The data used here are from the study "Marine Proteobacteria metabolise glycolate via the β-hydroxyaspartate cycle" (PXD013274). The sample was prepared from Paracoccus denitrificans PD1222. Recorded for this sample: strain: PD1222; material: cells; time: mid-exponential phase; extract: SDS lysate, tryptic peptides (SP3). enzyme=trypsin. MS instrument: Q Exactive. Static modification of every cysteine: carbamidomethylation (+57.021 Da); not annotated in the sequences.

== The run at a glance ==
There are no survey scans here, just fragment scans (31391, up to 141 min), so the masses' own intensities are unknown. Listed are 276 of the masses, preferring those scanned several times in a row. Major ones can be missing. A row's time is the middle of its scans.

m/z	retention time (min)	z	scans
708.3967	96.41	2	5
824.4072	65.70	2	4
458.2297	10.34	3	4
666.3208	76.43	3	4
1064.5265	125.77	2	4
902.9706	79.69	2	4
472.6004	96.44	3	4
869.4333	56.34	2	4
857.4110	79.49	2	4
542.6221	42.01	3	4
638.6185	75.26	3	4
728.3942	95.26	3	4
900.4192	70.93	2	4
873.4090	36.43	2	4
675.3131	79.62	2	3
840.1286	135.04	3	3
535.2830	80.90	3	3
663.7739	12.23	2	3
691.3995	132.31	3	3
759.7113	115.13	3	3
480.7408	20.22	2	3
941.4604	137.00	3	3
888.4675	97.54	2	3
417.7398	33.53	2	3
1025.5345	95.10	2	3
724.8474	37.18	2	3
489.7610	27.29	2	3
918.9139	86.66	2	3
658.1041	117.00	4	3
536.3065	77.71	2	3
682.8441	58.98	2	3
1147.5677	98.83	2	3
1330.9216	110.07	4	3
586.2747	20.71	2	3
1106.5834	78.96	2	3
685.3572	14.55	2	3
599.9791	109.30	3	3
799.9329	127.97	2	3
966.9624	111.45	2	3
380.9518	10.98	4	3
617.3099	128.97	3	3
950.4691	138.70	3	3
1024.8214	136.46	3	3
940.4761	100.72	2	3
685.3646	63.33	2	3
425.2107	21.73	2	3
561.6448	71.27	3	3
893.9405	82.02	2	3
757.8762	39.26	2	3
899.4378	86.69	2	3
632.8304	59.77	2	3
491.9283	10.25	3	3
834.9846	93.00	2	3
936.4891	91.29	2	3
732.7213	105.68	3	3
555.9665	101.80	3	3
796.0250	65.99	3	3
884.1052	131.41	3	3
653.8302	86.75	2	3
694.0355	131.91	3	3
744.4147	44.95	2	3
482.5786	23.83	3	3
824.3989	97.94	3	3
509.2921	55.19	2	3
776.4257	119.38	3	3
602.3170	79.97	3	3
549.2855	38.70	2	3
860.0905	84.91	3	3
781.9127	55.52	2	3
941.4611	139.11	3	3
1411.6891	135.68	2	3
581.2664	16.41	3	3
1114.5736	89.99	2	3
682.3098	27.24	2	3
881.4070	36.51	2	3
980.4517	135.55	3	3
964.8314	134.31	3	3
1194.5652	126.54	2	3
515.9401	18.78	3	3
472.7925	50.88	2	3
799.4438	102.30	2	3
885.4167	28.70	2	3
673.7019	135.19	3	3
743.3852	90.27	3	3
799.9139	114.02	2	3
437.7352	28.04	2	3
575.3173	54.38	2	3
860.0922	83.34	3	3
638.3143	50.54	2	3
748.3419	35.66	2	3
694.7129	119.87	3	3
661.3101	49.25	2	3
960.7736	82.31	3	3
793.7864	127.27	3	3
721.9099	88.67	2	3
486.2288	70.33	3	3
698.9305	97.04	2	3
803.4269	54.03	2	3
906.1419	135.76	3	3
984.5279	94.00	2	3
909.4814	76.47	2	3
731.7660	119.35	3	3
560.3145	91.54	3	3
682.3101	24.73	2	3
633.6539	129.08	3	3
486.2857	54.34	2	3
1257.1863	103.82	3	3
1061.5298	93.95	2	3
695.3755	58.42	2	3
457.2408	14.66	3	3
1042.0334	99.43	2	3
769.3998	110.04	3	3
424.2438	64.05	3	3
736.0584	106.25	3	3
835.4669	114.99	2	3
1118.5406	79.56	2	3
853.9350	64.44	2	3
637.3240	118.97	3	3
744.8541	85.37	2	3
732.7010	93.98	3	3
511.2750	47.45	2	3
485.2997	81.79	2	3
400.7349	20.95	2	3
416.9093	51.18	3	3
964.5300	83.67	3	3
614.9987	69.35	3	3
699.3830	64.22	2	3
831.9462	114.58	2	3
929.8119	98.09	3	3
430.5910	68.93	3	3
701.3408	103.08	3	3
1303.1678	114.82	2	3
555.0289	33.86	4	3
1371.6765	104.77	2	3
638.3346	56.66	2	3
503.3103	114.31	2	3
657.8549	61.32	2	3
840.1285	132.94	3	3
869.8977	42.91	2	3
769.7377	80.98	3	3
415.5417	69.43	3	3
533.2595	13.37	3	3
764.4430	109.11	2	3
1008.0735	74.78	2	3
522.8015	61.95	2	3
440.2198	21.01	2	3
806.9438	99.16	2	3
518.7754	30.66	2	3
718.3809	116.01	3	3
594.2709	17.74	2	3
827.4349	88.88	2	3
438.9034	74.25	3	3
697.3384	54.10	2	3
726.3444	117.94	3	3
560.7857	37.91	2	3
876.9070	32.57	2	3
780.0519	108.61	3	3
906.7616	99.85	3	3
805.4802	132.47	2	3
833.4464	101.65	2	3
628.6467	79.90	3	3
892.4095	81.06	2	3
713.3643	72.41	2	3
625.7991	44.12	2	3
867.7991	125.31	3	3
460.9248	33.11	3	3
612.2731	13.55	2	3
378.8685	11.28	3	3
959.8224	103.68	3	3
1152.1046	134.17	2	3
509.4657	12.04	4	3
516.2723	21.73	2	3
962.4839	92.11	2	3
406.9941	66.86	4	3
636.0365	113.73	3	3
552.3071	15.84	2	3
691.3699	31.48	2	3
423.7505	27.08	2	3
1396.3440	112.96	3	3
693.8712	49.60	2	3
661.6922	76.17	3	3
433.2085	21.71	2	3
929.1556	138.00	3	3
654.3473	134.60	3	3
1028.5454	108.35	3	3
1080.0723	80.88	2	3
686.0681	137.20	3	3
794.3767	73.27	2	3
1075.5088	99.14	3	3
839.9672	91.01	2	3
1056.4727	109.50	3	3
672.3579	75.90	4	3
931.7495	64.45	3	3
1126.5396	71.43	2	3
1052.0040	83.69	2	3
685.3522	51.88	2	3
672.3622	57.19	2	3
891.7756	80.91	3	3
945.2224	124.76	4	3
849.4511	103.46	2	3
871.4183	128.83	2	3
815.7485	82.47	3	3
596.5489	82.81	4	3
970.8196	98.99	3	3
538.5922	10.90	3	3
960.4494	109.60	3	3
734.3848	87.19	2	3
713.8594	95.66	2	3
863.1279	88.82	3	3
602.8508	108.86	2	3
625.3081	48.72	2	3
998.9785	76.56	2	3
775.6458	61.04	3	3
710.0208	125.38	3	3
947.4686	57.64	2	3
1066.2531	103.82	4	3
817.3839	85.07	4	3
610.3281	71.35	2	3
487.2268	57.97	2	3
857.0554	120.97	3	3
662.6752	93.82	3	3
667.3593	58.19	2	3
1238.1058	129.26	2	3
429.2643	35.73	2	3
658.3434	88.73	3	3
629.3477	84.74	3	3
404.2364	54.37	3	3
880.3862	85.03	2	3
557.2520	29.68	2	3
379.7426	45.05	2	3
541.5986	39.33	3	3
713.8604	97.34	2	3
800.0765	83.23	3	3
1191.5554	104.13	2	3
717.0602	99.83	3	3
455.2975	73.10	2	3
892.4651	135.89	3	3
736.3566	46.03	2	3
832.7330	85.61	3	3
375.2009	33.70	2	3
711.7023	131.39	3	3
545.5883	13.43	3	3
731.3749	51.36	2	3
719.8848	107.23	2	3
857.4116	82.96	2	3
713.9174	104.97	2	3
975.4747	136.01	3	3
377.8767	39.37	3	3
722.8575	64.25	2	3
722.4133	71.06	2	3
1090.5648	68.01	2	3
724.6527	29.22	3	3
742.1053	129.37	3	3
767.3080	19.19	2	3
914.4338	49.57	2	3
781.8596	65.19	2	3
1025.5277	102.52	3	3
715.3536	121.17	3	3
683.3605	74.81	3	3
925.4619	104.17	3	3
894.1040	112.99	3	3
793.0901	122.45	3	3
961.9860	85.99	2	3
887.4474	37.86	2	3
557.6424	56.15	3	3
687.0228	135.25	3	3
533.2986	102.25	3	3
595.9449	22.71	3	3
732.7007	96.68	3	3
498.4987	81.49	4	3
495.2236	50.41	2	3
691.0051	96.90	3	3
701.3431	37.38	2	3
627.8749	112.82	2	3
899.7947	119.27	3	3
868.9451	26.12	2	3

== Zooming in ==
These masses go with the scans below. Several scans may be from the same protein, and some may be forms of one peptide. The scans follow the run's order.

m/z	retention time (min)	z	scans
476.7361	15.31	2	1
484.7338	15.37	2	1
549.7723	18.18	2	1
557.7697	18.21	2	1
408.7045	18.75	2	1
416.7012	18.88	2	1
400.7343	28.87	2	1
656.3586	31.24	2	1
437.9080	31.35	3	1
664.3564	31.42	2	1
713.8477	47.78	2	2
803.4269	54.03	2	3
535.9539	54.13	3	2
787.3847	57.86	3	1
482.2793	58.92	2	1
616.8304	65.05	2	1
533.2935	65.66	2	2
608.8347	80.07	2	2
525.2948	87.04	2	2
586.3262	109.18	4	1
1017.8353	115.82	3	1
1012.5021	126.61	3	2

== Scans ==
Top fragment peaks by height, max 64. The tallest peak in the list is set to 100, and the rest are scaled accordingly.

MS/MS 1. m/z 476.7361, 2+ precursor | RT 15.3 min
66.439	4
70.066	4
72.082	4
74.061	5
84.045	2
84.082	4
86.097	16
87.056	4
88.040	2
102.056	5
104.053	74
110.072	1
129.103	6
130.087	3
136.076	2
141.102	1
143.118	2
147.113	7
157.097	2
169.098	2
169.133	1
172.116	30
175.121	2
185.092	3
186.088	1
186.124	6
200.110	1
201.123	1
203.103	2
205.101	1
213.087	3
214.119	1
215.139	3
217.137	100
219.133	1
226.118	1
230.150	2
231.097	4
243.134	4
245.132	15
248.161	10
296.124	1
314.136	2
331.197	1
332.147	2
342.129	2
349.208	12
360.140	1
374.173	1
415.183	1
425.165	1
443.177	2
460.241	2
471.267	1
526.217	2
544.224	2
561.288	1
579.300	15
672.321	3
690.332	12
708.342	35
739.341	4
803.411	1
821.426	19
Possible identities:
#1 MLETETTK	firm
From: Aromatic-amino-acid aminotransferase (tyrB, P95468)
Matched peaks:
  147.11 y1
  248.16 y2
  349.21 y3
  579.30 y5
  708.34 y6
  821.43 y7
  245.13 b2
  374.17 b3
  129.10 y1-H2O
  130.09 y1-NH3
  230.15 y2-H2O
  331.20 y3-H2O
  460.24 y4-H2O
  561.29 y5-H2O
  690.33 y6-H2O
  803.41 y7-H2O
  217.14 a2
  185.09 int(TT-H2O)
  203.10 int(TT)
  213.09 int(ET-H2O)
  215.14 int(LE-CO)
  231.10 int(ET)
  243.13 int(LE)
  314.14 int(TET-H2O)
  332.15 int(TET)
  342.13 int(ETE-H2O)
  360.14 int(ETE)
  74.06 immonium T
  84.05 immonium E-H2O
  84.08 immonium K-NH3
  86.10 immonium L/I
  102.06 immonium E
  104.05 immonium M

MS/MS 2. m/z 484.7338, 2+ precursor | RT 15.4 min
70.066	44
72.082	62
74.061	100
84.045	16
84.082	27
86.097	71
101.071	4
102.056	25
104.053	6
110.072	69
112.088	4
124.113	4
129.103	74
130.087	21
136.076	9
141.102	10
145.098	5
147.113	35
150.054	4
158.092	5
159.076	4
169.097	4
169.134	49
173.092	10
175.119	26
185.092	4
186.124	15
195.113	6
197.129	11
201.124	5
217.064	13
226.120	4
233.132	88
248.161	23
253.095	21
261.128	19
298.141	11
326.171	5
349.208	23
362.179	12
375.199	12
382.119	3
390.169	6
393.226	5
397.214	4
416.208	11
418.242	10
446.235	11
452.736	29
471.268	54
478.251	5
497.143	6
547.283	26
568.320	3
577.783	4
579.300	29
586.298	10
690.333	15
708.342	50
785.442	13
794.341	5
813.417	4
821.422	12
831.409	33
Relative to scan 1, this peptide measures about 16.00 Da heavier. Recurring here: scan 1's y1, y2, y3, y5, y6 and y7. Moved by the same mass: scan 1's b2 to 261.13, b3 to 390.17.
Possible identities:
#1 M(ox)LETETTK	firm
From: Aromatic-amino-acid aminotransferase (tyrB, P95468)
Matched peaks:
  147.11 y1
  248.16 y2
  349.21 y3
  478.25 y4
  579.30 y5
  708.34 y6
  821.42 y7
  261.13 b2
  390.17 b3
  129.10 y1-H2O
  130.09 y1-NH3
  690.33 y6-H2O
  197.13 b2-CH4SO
  326.17 b3-CH4SO
  233.13 a2
  362.18 a3
  452.74 p-CH4SO++
  74.06 immonium T
  84.05 immonium E-H2O
  84.08 immonium K-NH3
  86.10 immonium L/I
  102.06 immonium E
  104.05 immonium M
Likely co-fragmented peptide: VEQHNDAITAAER, 3+, precursor 485.24. Ions: y1 175.12, y3 375.20, y4 446.24, y5 547.28, b7 794.34

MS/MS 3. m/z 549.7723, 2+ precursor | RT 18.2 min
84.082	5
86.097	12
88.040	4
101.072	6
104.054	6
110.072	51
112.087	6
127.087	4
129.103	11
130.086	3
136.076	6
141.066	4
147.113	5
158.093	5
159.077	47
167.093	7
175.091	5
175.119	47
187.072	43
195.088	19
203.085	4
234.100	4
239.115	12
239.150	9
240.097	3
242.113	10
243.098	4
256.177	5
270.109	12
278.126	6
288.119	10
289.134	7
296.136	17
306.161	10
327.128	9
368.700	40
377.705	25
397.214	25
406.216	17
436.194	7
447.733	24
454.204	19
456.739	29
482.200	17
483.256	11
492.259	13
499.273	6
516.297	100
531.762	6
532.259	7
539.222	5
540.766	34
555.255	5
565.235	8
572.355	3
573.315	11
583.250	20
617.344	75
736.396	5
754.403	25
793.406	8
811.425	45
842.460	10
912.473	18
Possible identities:
#1 DATGHTPIMR	firm
From: Aromatic-amino-acid aminotransferase (tyrB, P95468)
Matched peaks:
  175.12 y1
  306.16 y2
  516.30 y4
  617.34 y5
  754.40 y6
  377.71 y6++
  811.43 y7
  406.22 y7++
  912.47 y8
  456.74 y8++
  492.26 y9++
  187.07 b2
  288.12 b3
  482.20 b5
  583.25 b6
  158.09 y1-NH3
  289.13 y2-NH3
  499.27 y4-NH3
  736.40 y6-H2O
  368.70 y6-H2O++
  397.21 y7-H2O++
  447.73 y8-H2O++
  483.26 y9-H2O++
  270.11 b3-H2O
  327.13 b4-H2O
  565.24 b6-H2O
  88.04 a1
  159.08 a2
  454.20 a5
  555.26 a6
  540.77 p-H2O++
  167.09 int(GH-CO)
  195.09 int(GH)
  239.12 int(HT)
  278.13 int(TGH-H2O)
  296.14 int(TGH)
  86.10 immonium L/I
  104.05 immonium M
  110.07 immonium H
  112.09 immonium R-NH3

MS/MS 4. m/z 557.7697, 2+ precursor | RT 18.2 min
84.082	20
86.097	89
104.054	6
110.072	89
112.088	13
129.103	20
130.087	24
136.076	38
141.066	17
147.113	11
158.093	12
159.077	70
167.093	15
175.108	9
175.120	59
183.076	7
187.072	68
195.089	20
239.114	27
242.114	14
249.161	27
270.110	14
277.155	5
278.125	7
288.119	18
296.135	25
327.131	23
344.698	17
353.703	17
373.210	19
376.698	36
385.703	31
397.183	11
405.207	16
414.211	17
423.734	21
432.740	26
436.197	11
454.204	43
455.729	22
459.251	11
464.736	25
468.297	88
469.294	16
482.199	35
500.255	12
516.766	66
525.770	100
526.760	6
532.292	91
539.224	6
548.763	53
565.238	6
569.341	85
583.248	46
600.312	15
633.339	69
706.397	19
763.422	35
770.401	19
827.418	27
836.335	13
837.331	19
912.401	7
Relative to scan 3, this peptide measures about 15.99 Da heavier. The peaks in common include scan 3's b2, b3, b5, b6 and y1. Moved by the same mass, divided by the ion's charge: scan 3's y4 to 532.29, y5 to 633.34, y6 to 770.40, y6++ to 385.70, y7 to 827.42.
Possible identities:
#1 DATGHTPIM(ox)R	firm
From: Aromatic-amino-acid aminotransferase (tyrB, P95468)
Matched peaks:
  175.12 y1
  532.29 y4
  633.34 y5
  770.40 y6
  385.70 y6++
  827.42 y7
  414.21 y7++
  464.74 y8++
  500.26 y9++
  187.07 b2
  288.12 b3
  482.20 b5
  583.25 b6
  158.09 y1-NH3
  468.30 y4-CH4SO
  569.34 y5-CH4SO
  706.40 y6-CH4SO
  353.70 y6-CH4SO++
  376.70 y6-H2O++
  763.42 y7-CH4SO
  405.21 y7-H2O++
  432.74 y8-CH4SO++
  455.73 y8-H2O++
  270.11 b3-H2O
  327.13 b4-H2O
  565.24 b6-H2O
  159.08 a2
  454.20 a5
  525.77 p-CH4SO++
  548.76 p-H2O++
  167.09 int(GH-CO)
  195.09 int(GH)
  239.11 int(HT)
  278.13 int(TGH-H2O)
  296.14 int(TGH)
  397.18 int(TGHT)
  86.10 immonium L/I
  104.05 immonium M
  110.07 immonium H
  112.09 immonium R-NH3

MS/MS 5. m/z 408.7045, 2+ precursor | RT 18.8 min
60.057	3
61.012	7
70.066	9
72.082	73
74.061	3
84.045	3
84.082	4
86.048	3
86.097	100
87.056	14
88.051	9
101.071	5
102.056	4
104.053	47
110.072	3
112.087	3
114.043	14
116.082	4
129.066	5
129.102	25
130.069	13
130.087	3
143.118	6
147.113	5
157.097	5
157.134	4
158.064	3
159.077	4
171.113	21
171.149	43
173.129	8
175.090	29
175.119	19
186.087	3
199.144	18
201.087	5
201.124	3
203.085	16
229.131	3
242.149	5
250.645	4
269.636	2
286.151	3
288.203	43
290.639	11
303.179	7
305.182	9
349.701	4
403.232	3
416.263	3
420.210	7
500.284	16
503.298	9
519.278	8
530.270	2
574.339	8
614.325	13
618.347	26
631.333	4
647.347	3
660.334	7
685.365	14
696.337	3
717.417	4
Possible identities:
#1 MANPDLR	firm
From: Aromatic-amino-acid aminotransferase (tyrB, P95468)
Matched peaks:
  175.12 y1
  288.20 y2
  403.23 y3
  500.28 y4
  250.65 y4++
  614.33 y5
  685.37 y6
  203.09 b2
  175.09 a2
  186.09 int(AN)
  70.07 immonium P
  86.10 immonium L/I
  87.06 immonium N
  104.05 immonium M
  112.09 immonium R-NH3

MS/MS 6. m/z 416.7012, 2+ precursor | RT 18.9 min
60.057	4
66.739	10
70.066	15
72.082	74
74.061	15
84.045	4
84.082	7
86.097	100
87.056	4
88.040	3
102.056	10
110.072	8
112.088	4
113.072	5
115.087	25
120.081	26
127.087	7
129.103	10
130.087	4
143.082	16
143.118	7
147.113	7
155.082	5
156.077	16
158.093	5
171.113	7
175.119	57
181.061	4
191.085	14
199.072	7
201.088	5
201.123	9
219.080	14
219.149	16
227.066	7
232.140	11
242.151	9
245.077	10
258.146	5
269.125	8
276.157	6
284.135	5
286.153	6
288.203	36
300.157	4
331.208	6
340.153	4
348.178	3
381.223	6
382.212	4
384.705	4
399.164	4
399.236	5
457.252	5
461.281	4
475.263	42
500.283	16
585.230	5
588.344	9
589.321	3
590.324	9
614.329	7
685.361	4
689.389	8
Relative to scan 5, the neutral mass is about 15.99 Da heavier. Recurring here: that scan's y1, y2, y4, y5 and y6. Shifted by that mass: that scan's b2 to 219.08.
Possible identities:
#1 M(ox)ANPDLR	firm
From: Aromatic-amino-acid aminotransferase (tyrB, P95468)
Matched peaks:
  175.12 y1
  288.20 y2
  500.28 y4
  614.33 y5
  685.36 y6
  219.08 b2
  158.09 y1-NH3
  155.08 b2-CH4SO
  269.13 b3-CH4SO
  191.09 a2
  384.71 p-CH4SO++
  70.07 immonium P
  86.10 immonium L/I
  87.06 immonium N
  88.04 immonium D
  112.09 immonium R-NH3

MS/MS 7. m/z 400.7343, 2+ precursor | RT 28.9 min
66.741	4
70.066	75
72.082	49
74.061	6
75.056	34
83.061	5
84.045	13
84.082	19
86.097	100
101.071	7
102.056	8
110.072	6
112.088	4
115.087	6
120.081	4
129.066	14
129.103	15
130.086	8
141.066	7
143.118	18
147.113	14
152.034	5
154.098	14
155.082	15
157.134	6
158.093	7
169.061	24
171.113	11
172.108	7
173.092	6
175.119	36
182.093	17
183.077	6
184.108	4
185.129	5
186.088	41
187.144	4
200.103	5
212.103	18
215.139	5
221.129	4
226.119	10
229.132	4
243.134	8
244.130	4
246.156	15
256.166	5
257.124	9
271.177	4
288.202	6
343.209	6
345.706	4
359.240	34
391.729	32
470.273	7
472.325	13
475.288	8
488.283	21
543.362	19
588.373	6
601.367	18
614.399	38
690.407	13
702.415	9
Possible identities:
#1 QALELAR	good
From: Aromatic-amino-acid aminotransferase (tyrB, P95468)
Matched peaks:
  175.12 y1
  246.16 y2
  359.24 y3
  488.28 y4
  601.37 y5
  200.10 b2
  158.09 y1-NH3
  229.13 y2-NH3
  470.27 y4-H2O
  182.09 b2-H2O
  183.08 b2-NH3
  101.07 a1
  172.11 a2
  391.73 p-H2O++
  84.05 immonium E-H2O
  86.10 immonium L/I
  102.06 immonium E
  112.09 immonium R-NH3

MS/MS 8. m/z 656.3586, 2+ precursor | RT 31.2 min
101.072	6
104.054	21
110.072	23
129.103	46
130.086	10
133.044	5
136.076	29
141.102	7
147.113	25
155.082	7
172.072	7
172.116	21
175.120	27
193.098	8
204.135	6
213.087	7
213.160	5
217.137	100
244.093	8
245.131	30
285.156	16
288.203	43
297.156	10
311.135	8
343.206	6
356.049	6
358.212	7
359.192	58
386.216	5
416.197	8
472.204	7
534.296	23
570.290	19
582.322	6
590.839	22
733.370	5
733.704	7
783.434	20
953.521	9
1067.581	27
Possible identities:
#1 MLGNLKPQAPDK	firm
From: Aromatic-amino-acid aminotransferase (tyrB, P95468)
Matched peaks:
  147.11 y1
  359.19 y3
  783.43 y7
  1067.58 y10
  534.30 y10++
  590.84 y11++
  245.13 b2
  416.20 b4
  953.52 b9
  129.10 y1-H2O
  130.09 y1-NH3
  582.32 y11-NH3++
  217.14 a2
  172.07 int(GN)
  213.09 int(PD)
  285.16 int(LGN)
  297.16 int(PQA)
  101.07 immonium Q
  104.05 immonium M

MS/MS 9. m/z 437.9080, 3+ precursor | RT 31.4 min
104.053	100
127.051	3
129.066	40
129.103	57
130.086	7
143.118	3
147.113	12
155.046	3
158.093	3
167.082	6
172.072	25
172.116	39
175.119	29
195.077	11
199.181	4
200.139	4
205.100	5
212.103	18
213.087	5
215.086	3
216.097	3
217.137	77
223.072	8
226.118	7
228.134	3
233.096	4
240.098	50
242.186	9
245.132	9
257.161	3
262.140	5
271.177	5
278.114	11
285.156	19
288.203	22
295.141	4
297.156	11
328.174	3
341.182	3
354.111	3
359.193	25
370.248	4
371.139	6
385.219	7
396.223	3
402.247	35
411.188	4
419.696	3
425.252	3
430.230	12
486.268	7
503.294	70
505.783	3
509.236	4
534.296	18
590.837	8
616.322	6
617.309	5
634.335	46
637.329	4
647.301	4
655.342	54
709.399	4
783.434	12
Same neutral mass as scan 8, in a different charge state and at about the same time. Shared peaks include scan 8's b2, y1, y3, y7, y10++ and y11++.
Possible identities:
#1 MLGNLKPQAPDK	firm
From: Aromatic-amino-acid aminotransferase (tyrB, P95468)
Matched peaks:
  147.11 y1
  262.14 y2
  359.19 y3
  430.23 y4
  655.34 y6
  328.17 y6++
  783.43 y7
  505.78 y9++
  534.30 y10++
  590.84 y11++
  245.13 b2
  129.10 y1-H2O
  130.09 y1-NH3
  341.18 y3-H2O
  637.33 y6-H2O
  217.14 a2
  285.16 int(LGN)
  297.16 int(PQA)
  425.25 int(KPQA)
  509.24 int(PQAPD)
  104.05 immonium M

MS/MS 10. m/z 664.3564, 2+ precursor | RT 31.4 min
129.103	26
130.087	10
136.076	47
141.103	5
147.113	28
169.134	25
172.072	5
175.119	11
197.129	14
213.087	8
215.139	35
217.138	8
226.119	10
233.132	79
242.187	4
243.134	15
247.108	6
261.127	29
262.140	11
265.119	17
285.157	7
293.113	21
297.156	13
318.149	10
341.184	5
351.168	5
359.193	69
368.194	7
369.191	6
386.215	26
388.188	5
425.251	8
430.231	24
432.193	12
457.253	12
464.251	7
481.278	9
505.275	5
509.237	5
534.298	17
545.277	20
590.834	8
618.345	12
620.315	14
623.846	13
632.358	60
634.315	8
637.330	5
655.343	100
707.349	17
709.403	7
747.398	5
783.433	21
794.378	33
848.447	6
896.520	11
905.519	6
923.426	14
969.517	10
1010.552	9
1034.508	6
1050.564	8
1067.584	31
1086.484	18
Compared with scan 8, the neutral mass is about 16.00 Da heavier. The peaks in common include scan 8's y1, y3, y7, y10, y10++ and y11++. Moved by the same mass: scan 8's b2 to 261.13, b4 to 432.19, b9 to 969.52.
Possible identities:
#1 M(ox)LGNLKPQAPDK	firm
From: Aromatic-amino-acid aminotransferase (tyrB, P95468)
Matched peaks:
  147.11 y1
  262.14 y2
  359.19 y3
  430.23 y4
  655.34 y6
  783.43 y7
  896.52 y8
  1067.58 y10
  534.30 y10++
  590.83 y11++
  261.13 b2
  318.15 b3
  432.19 b4
  545.28 b5
  969.52 b9
  129.10 y1-H2O
  130.09 y1-NH3
  341.18 y3-H2O
  637.33 y6-H2O
  1050.56 y10-NH3
  197.13 b2-CH4SO
  368.19 b4-CH4SO
  481.28 b5-CH4SO
  905.52 b9-CH4SO
  233.13 a2
  632.36 p-CH4SO++
  172.07 int(GN)
  213.09 int(PD)
  226.12 int(PQ)
  242.19 int(LK)
  285.16 int(LGN)
  297.16 int(PQA)
  425.25 int(KPQA)
  509.24 int(PQAPD)
Likely co-fragmented peptide: EYADTLETAGTR, 2+, precursor 663.81. Ions: y1 175.12, b2 293.11, y5 505.28, y6 634.32, y7 747.40, y8 848.45, y10 1034.51

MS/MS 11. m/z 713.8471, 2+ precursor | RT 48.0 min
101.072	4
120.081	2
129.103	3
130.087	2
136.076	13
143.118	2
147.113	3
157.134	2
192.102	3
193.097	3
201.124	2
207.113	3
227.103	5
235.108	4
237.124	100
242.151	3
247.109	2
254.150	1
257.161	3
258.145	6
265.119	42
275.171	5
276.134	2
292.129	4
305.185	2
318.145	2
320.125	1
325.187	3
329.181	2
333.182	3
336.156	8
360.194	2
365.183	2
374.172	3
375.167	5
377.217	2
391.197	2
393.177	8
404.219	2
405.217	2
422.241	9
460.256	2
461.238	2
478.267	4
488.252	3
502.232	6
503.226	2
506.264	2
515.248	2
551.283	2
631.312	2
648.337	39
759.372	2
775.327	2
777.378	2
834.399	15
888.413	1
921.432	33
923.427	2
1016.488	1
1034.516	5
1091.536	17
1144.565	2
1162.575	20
Possible identities:
#1 TYAGLSGEPEFQK	firm
From: Aromatic-amino-acid aminotransferase (tyrB, P95468)
Matched peaks:
  147.11 y1
  275.17 y2
  422.24 y3
  551.28 y4
  648.34 y5
  777.38 y6
  834.40 y7
  921.43 y8
  1034.52 y9
  1091.54 y10
  1162.58 y11
  265.12 b2
  336.16 b3
  393.18 b4
  506.26 b5
  129.10 y1-H2O
  130.09 y1-NH3
  257.16 y2-H2O
  258.15 y2-NH3
  405.22 y3-NH3
  631.31 y5-NH3
  759.37 y6-H2O
  1144.57 y11-H2O
  247.11 b2-H2O
  318.15 b3-H2O
  375.17 b4-H2O
  488.25 b5-H2O
  237.12 a2
  365.18 a4
  478.27 a5
  201.12 int(LS)
  207.11 int(YA-CO)
  227.10 int(EP)
  235.11 int(YA)
  242.15 int(AGL)
  276.13 int(FQ)
  292.13 int(YAG)
  329.18 int(AGLS)
  374.17 int(PEF)
  502.23 int(PEFQ)
  101.07 immonium Q
  120.08 immonium F
  136.08 immonium Y

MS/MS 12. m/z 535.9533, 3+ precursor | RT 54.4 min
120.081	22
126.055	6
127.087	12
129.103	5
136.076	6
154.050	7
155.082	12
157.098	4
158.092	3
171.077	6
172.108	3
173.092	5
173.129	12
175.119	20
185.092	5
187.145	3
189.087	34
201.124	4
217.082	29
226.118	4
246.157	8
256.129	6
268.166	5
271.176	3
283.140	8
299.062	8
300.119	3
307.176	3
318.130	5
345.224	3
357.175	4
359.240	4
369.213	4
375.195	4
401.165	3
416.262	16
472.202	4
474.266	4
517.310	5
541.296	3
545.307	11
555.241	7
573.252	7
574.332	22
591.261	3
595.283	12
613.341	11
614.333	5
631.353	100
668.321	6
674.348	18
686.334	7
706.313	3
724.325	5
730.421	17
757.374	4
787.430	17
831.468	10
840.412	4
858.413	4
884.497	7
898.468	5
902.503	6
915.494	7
Possible identities:
#1 SETTATLATVGGTGALR	firm
From: Aromatic-amino-acid aminotransferase (tyrB, P95468)
Matched peaks:
  175.12 y1
  359.24 y3
  416.26 y4
  517.31 y5
  574.33 y6
  631.35 y7
  730.42 y8
  831.47 y9
  902.50 y10
  217.08 b2
  318.13 b3
  591.26 b6
  158.09 y1-NH3
  271.18 y2-NH3
  613.34 y7-H2O
  307.18 y7-H2O++
  884.50 y10-H2O
  300.12 b3-H2O
  401.17 b4-H2O
  472.20 b5-H2O
  573.25 b6-H2O
  686.33 b7-H2O
  757.37 b8-H2O
  858.41 b9-H2O
  189.09 a2
  129.10 int(VG-CO)
  155.08 int(TA-H2O)
  157.10 int(VG)
  173.09 int(TA)
  173.13 int(TV-CO)
  201.12 int(TV)

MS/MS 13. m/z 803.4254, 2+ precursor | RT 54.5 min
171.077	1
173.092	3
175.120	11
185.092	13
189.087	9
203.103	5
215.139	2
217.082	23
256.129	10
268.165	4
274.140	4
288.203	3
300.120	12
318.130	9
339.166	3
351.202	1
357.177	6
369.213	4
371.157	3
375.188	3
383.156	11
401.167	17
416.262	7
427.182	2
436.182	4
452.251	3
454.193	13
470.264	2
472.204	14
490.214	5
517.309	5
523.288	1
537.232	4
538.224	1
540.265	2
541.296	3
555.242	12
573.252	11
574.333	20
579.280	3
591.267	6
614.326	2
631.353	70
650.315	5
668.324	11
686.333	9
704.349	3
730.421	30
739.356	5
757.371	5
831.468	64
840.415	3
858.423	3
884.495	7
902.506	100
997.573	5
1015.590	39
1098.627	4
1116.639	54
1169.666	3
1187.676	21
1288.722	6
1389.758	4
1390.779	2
The same neutral mass as scan 12, in a different charge state and at about the same time. The peaks in common include that scan's y1, y4, y5, y6, y7, y8, y9 and y10.
Possible identities:
#1 SETTATLATVGGTGALR	firm
From: Aromatic-amino-acid aminotransferase (tyrB, P95468)
Matched peaks:
  175.12 y1
  288.20 y2
  416.26 y4
  517.31 y5
  574.33 y6
  631.35 y7
  730.42 y8
  831.47 y9
  902.51 y10
  1015.59 y11
  1116.64 y12
  1187.68 y13
  1288.72 y14
  1389.76 y15
  217.08 b2
  318.13 b3
  490.21 b5
  591.27 b6
  704.35 b7
  614.33 y7-NH3
  884.50 y10-H2O
  997.57 y11-H2O
  1098.63 y12-H2O
  1169.67 y13-H2O
  300.12 b3-H2O
  401.17 b4-H2O
  472.20 b5-H2O
  573.25 b6-H2O
  686.33 b7-H2O
  757.37 b8-H2O
  858.42 b9-H2O
  189.09 a2
  173.09 int(TA)
  185.09 int(TT-H2O)
  203.10 int(TT)
  215.14 int(TL)
  256.13 int(TTA-H2O)
  274.14 int(TTA)
  375.19 int(TTAT)

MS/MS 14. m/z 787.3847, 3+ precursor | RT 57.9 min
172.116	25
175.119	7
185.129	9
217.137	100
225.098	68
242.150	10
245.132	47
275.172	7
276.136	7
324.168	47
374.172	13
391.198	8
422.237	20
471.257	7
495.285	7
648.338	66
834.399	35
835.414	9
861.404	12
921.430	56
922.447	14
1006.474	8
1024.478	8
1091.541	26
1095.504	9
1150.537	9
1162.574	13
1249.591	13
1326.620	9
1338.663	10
Against scan 11, the neutral mass is about 933.45 Da heavier. Shared peaks include scan 11's y2, y3, y5, y7, y8, y10 and y11. Shifted by that mass: scan 11's b4 to 1326.62 (b12 here).
Possible identities:
#1 MLETETTKTYAGLSGEPEFQK	firm
From: Aromatic-amino-acid aminotransferase (tyrB, P95468)
Matched peaks:
  275.17 y2
  422.24 y3
  648.34 y5
  834.40 y7
  921.43 y8
  1091.54 y10
  1162.57 y11
  245.13 b2
  374.17 b3
  1326.62 b12
  217.14 a2
  242.15 int(AGL)
  276.14 int(FQ)

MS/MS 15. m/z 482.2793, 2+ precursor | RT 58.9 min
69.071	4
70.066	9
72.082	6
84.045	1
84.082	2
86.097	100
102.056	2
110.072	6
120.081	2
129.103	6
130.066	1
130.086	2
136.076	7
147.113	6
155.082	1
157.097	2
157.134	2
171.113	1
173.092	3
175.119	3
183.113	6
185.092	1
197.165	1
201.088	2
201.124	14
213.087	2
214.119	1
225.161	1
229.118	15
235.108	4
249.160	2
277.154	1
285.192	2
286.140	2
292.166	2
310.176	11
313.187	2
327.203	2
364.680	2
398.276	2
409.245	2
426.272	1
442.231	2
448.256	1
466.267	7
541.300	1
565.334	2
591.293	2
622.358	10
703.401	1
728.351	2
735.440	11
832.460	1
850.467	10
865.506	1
Possible identities:
#1 IDLGVGVYK	firm
From: Aromatic-amino-acid aminotransferase (tyrB, P95468)
Matched peaks:
  147.11 y1
  310.18 y2
  409.25 y3
  466.27 y4
  565.33 y5
  622.36 y6
  735.44 y7
  850.47 y8
  229.12 b2
  129.10 y1-H2O
  130.09 y1-NH3
  292.17 y2-H2O
  448.26 y4-H2O
  832.46 y8-H2O
  201.12 a2
  157.10 int(GV)
  171.11 int(LG)
  214.12 int(GVG)
  286.14 int(DLG)
  313.19 int(GVGV)
  327.20 int(LGVG)
  72.08 immonium V
  84.08 immonium K-NH3
  86.10 immonium L/I
  136.08 immonium Y

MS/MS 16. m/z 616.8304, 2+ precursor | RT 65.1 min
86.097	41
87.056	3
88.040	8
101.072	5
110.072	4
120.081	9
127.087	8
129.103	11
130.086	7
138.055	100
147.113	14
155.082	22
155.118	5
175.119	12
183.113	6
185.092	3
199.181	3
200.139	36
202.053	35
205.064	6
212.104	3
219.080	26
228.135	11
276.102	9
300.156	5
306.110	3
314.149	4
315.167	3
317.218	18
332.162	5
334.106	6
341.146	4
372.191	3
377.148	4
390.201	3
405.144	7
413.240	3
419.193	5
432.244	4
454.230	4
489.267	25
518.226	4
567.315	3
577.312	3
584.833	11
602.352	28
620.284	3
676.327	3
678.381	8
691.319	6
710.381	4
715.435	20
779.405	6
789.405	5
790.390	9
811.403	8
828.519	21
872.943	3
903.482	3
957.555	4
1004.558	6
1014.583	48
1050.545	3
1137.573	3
Possible identities:
#1 AM(ox)GELILGDGLK	firm
From: Aromatic-amino-acid aminotransferase (tyrB, P95468)
Matched peaks:
  147.11 y1
  317.22 y3
  432.24 y4
  489.27 y5
  602.35 y6
  715.44 y7
  828.52 y8
  957.56 y9
  1014.58 y10
  219.08 b2
  276.10 b3
  405.14 b4
  518.23 b5
  129.10 y1-H2O
  130.09 y1-NH3
  155.08 b2-CH4SO
  212.10 b3-CH4SO
  341.15 b4-CH4SO
  454.23 b5-CH4SO
  567.32 b6-CH4SO
  377.15 a4
  584.83 p-CH4SO++
  300.16 int(GEL)
  334.11 int(M(ox)GE)
  413.24 int(GELI)
  86.10 immonium L/I
  88.04 immonium D

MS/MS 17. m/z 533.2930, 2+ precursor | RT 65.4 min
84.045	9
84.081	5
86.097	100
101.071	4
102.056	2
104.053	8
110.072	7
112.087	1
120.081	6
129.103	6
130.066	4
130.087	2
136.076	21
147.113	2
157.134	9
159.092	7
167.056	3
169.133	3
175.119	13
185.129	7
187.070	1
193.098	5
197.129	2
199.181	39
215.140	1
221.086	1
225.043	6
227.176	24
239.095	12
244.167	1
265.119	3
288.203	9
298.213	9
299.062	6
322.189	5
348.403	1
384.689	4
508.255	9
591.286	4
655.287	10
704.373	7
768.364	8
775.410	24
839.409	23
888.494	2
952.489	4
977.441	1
Possible identities:
#1 ILALM(ox)GEFR	firm
From: Aromatic-amino-acid aminotransferase (tyrB, P95468)
Matched peaks:
  175.12 y1
  322.19 y2
  508.26 y4
  655.29 y5
  768.36 y6
  384.69 y6++
  839.41 y7
  952.49 y8
  227.18 b2
  298.21 b3
  591.29 y5-CH4SO
  704.37 y6-CH4SO
  775.41 y7-CH4SO
  888.49 y8-CH4SO
  199.18 a2
  157.13 int(LA-CO)
  185.13 int(LA)
  187.07 int(GE)
  84.05 immonium E-H2O
  86.10 immonium L/I
  102.06 immonium E
  104.05 immonium M
  112.09 immonium R-NH3
  120.08 immonium F

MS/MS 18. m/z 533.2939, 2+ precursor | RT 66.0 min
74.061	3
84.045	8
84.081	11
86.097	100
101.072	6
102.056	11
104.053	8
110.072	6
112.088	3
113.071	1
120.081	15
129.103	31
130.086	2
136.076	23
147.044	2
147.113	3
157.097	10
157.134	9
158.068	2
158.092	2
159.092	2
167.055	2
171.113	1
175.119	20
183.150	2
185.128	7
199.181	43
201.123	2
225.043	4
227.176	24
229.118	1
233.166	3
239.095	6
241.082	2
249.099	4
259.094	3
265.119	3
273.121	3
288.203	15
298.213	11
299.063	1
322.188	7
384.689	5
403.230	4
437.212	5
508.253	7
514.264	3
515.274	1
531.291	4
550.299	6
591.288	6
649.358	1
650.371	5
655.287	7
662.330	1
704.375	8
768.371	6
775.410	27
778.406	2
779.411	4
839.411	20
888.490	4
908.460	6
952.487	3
The same precursor as scan 17. The peaks in common include scan 17's y1, y2, y4, y5, y6, y6++, y7 and y8.
Possible identities:
#1 ILALM(ox)GEFR	firm
From: Aromatic-amino-acid aminotransferase (tyrB, P95468)
Matched peaks:
  175.12 y1
  322.19 y2
  508.25 y4
  655.29 y5
  768.37 y6
  384.69 y6++
  839.41 y7
  952.49 y8
  227.18 b2
  298.21 b3
  158.09 y1-NH3
  591.29 y5-CH4SO
  704.38 y6-CH4SO
  775.41 y7-CH4SO
  888.49 y8-CH4SO
  199.18 a2
  157.13 int(LA-CO)
  185.13 int(LA)
  84.05 immonium E-H2O
  86.10 immonium L/I
  102.06 immonium E
  104.05 immonium M
  112.09 immonium R-NH3
  120.08 immonium F

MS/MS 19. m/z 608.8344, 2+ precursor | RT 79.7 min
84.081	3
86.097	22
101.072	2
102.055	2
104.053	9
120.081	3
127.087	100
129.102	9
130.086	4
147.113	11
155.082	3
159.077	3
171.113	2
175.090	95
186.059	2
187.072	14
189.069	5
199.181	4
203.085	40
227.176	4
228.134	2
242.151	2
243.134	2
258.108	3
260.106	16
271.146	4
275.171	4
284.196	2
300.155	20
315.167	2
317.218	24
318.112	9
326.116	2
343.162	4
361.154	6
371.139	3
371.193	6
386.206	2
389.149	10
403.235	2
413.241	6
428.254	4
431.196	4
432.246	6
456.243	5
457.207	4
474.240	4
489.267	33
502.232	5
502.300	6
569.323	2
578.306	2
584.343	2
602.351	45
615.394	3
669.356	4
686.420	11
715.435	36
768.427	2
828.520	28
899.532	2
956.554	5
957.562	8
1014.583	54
Relative to scan 16, this peptide measures about 15.99 Da lighter. The peaks in common include scan 16's y3, y4, y5, y6, y7, y8, y9 and y10. Shifted by that mass: that scan's b2 to 203.09, b3 to 260.11, b4 to 389.15, b5 to 502.23.
Possible identities:
#1 AMGELILGDGLK	firm
From: Aromatic-amino-acid aminotransferase (tyrB, P95468)
Matched peaks:
  147.11 y1
  317.22 y3
  432.25 y4
  489.27 y5
  602.35 y6
  715.44 y7
  828.52 y8
  957.56 y9
  1014.58 y10
  203.09 b2
  260.11 b3
  389.15 b4
  502.23 b5
  129.10 y1-H2O
  130.09 y1-NH3
  584.34 y6-H2O
  371.14 b4-H2O
  175.09 a2
  361.15 a4
  474.24 a5
  159.08 int(GE-CO)
  171.11 int(LG)
  187.07 int(GE)
  189.07 int(MG)
  199.18 int(LI-CO)
  227.18 int(LI)
  243.13 int(EL)
  284.20 int(ILG)
  300.16 int(GEL)
  318.11 int(MGE)
  343.16 int(LGDG)
  413.24 int(GELI)
  431.20 int(MGEL)
  84.08 immonium K-NH3
  86.10 immonium L/I
  102.06 immonium E
  104.05 immonium M

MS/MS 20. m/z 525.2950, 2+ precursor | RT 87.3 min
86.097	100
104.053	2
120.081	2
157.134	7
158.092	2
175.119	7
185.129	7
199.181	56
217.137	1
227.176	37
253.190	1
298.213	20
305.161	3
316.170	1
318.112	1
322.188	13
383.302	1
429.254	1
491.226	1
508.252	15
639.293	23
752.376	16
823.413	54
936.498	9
Relative to scan 17, the neutral mass is about 16.00 Da lighter. Recurring here: scan 17's b2, b3, y1, y2 and y4. Shifted by that mass: that scan's y5 to 639.29, y6 to 752.38, y7 to 823.41, y8 to 936.50.
Possible identities:
#1 ILALMGEFR	firm
From: Aromatic-amino-acid aminotransferase (tyrB, P95468)
Matched peaks:
  175.12 y1
  322.19 y2
  508.25 y4
  639.29 y5
  752.38 y6
  823.41 y7
  936.50 y8
  227.18 b2
  298.21 b3
  158.09 y1-NH3
  305.16 y2-NH3
  491.23 y4-NH3
  199.18 a2
  157.13 int(LA-CO)
  185.13 int(LA)
  316.17 int(ALM)
  318.11 int(MGE)
  429.25 int(LALM)
  86.10 immonium L/I
  104.05 immonium M
  120.08 immonium F

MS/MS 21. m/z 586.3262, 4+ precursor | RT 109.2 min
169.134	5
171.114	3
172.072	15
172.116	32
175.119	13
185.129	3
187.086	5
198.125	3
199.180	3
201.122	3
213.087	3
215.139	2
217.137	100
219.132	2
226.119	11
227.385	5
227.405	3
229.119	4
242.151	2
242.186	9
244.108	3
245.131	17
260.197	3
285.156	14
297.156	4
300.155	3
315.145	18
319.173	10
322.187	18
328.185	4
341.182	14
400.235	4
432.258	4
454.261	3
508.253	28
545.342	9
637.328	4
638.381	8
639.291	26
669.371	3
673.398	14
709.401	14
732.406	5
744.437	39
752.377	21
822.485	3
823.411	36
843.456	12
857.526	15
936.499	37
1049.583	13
Against scan 20, the neutral mass is about 1292.70 Da heavier. The peaks in common include that scan's y1, y2, y4, y5, y6, y7 and y8.
Possible identities:
#1 MLGNLKPQAPDKILALMGEFR	firm
From: Aromatic-amino-acid aminotransferase (tyrB, P95468)
Matched peaks:
  175.12 y1
  322.19 y2
  226.12 y3++
  508.25 y4
  639.29 y5
  752.38 y6
  823.41 y7
  936.50 y8
  1049.58 y9
  843.46 y15++
  245.13 b2
  217.14 a2
  171.11 int(LG)
  172.07 int(GN)
  185.13 int(LA)
  213.09 int(PD)
  242.19 int(LK)
  285.16 int(LGN)
  297.16 int(PQA)
  341.18 int(PDK)
  637.33 int(PQAPDK)

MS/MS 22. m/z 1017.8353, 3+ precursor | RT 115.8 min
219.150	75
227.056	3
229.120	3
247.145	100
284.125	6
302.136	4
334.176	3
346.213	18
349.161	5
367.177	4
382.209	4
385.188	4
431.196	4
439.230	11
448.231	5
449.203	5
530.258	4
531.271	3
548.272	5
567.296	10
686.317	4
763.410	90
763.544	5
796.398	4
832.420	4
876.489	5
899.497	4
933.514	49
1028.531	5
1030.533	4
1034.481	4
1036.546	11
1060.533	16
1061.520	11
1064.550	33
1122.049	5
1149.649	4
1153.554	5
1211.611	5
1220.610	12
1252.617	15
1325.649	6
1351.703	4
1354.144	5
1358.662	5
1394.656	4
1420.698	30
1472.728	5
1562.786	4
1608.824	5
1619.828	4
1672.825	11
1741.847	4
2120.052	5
Possible identities:
#1 VFVSDPTWPNHVSIM(ox)NFMGLPVQTYR	firm
From: Aromatic-amino-acid aminotransferase (tyrB, P95468)
Matched peaks:
  439.23 y3
  567.30 y4
  763.41 y6
  382.21 y6++
  876.49 y7
  933.51 y8
  1064.55 y9
  1211.61 y10
  1325.65 y11
  1472.73 y12
  1672.83 y14
  2120.05 y18
  1060.53 y18++
  1153.55 y19++
  1252.62 y21++
  247.15 b2
  346.21 b3
  548.27 b5
  1608.82 y14-CH4SO
  1028.53 y18-CH4SO++
  1220.61 y21-CH4SO++
  1394.66 y24-NH3++
  530.26 b5-H2O
  1562.79 b14-NH3
  219.15 a2
  284.13 int(VSD-H2O)
  302.14 int(VSD)
  334.18 int(FVS)
  349.16 int(PNH)
  367.18 int(PTW-H2O)
  385.19 int(PTW)
  448.23 int(PNHV)
  449.20 int(FVSD)

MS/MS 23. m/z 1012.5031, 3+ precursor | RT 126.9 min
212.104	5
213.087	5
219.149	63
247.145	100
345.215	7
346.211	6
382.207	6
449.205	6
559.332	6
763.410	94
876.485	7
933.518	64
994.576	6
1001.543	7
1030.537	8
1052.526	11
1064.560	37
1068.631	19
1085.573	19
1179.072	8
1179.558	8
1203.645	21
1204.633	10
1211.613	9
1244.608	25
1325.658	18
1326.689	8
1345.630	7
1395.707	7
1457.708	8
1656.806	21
Relative to scan 22, this peptide measures about 16.00 Da lighter. The peaks in common include that scan's b3, y6, y6++, y7, y8, y9, y10 and y11. Moved by the same mass, divided by the ion's charge: scan 22's y14 to 1656.81, y18++ to 1052.53, y21++ to 1244.61.
Possible identities:
#1 VFVSDPTWPNHVSIMNFMGLPVQTYR	good
From: Aromatic-amino-acid aminotransferase (tyrB, P95468)
Matched peaks:
  763.41 y6
  382.21 y6++
  876.49 y7
  933.52 y8
  1064.56 y9
  1211.61 y10
  1325.66 y11
  1656.81 y14
  1052.53 y18++
  1244.61 y21++
  1345.63 y23++
  247.15 b2
  346.21 b3
  219.15 a2
  212.10 int(PN)
  213.09 int(DP)

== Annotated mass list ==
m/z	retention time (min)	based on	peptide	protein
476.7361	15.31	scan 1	MLETETTK	tyrB
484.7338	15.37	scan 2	M(ox)LETETTK	tyrB
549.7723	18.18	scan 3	DATGHTPIMR	tyrB
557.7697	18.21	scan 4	DATGHTPIM(ox)R	tyrB
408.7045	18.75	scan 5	MANPDLR	tyrB
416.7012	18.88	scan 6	M(ox)ANPDLR	tyrB
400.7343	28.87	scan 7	QALELAR	tyrB
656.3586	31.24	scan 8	MLGNLKPQAPDK	tyrB
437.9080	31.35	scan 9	MLGNLKPQAPDK	tyrB
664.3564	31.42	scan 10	M(ox)LGNLKPQAPDK	tyrB
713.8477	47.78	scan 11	TYAGLSGEPEFQK	tyrB
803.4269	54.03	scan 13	SETTATLATVGGTGALR	tyrB
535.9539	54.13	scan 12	SETTATLATVGGTGALR	tyrB
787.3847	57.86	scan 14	MLETETTKTYAGLSGEPEFQK	tyrB
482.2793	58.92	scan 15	IDLGVGVYK	tyrB
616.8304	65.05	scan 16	AM(ox)GELILGDGLK	tyrB
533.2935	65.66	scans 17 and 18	ILALM(ox)GEFR	tyrB
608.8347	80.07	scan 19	AMGELILGDGLK	tyrB
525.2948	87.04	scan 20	ILALMGEFR	tyrB
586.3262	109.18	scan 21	MLGNLKPQAPDKILALMGEFR	tyrB
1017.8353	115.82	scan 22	VFVSDPTWPNHVSIM(ox)NFMGLPVQTYR	tyrB
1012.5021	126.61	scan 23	VFVSDPTWPNHVSIMNFMGLPVQTYR	tyrB

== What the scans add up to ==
- Scans 1, 2, 3, 4, 5, 6, 7, 8, 9, 10, 11, 12, 13, 14, 15, 16, 17, 18, 19, 20, 21, 22 and 23: 13 peptides of Aromatic-amino-acid aminotransferase (tyrB, P95468). These scans cover residues 1-21, 29-47 and 56-145 of its 394 residues.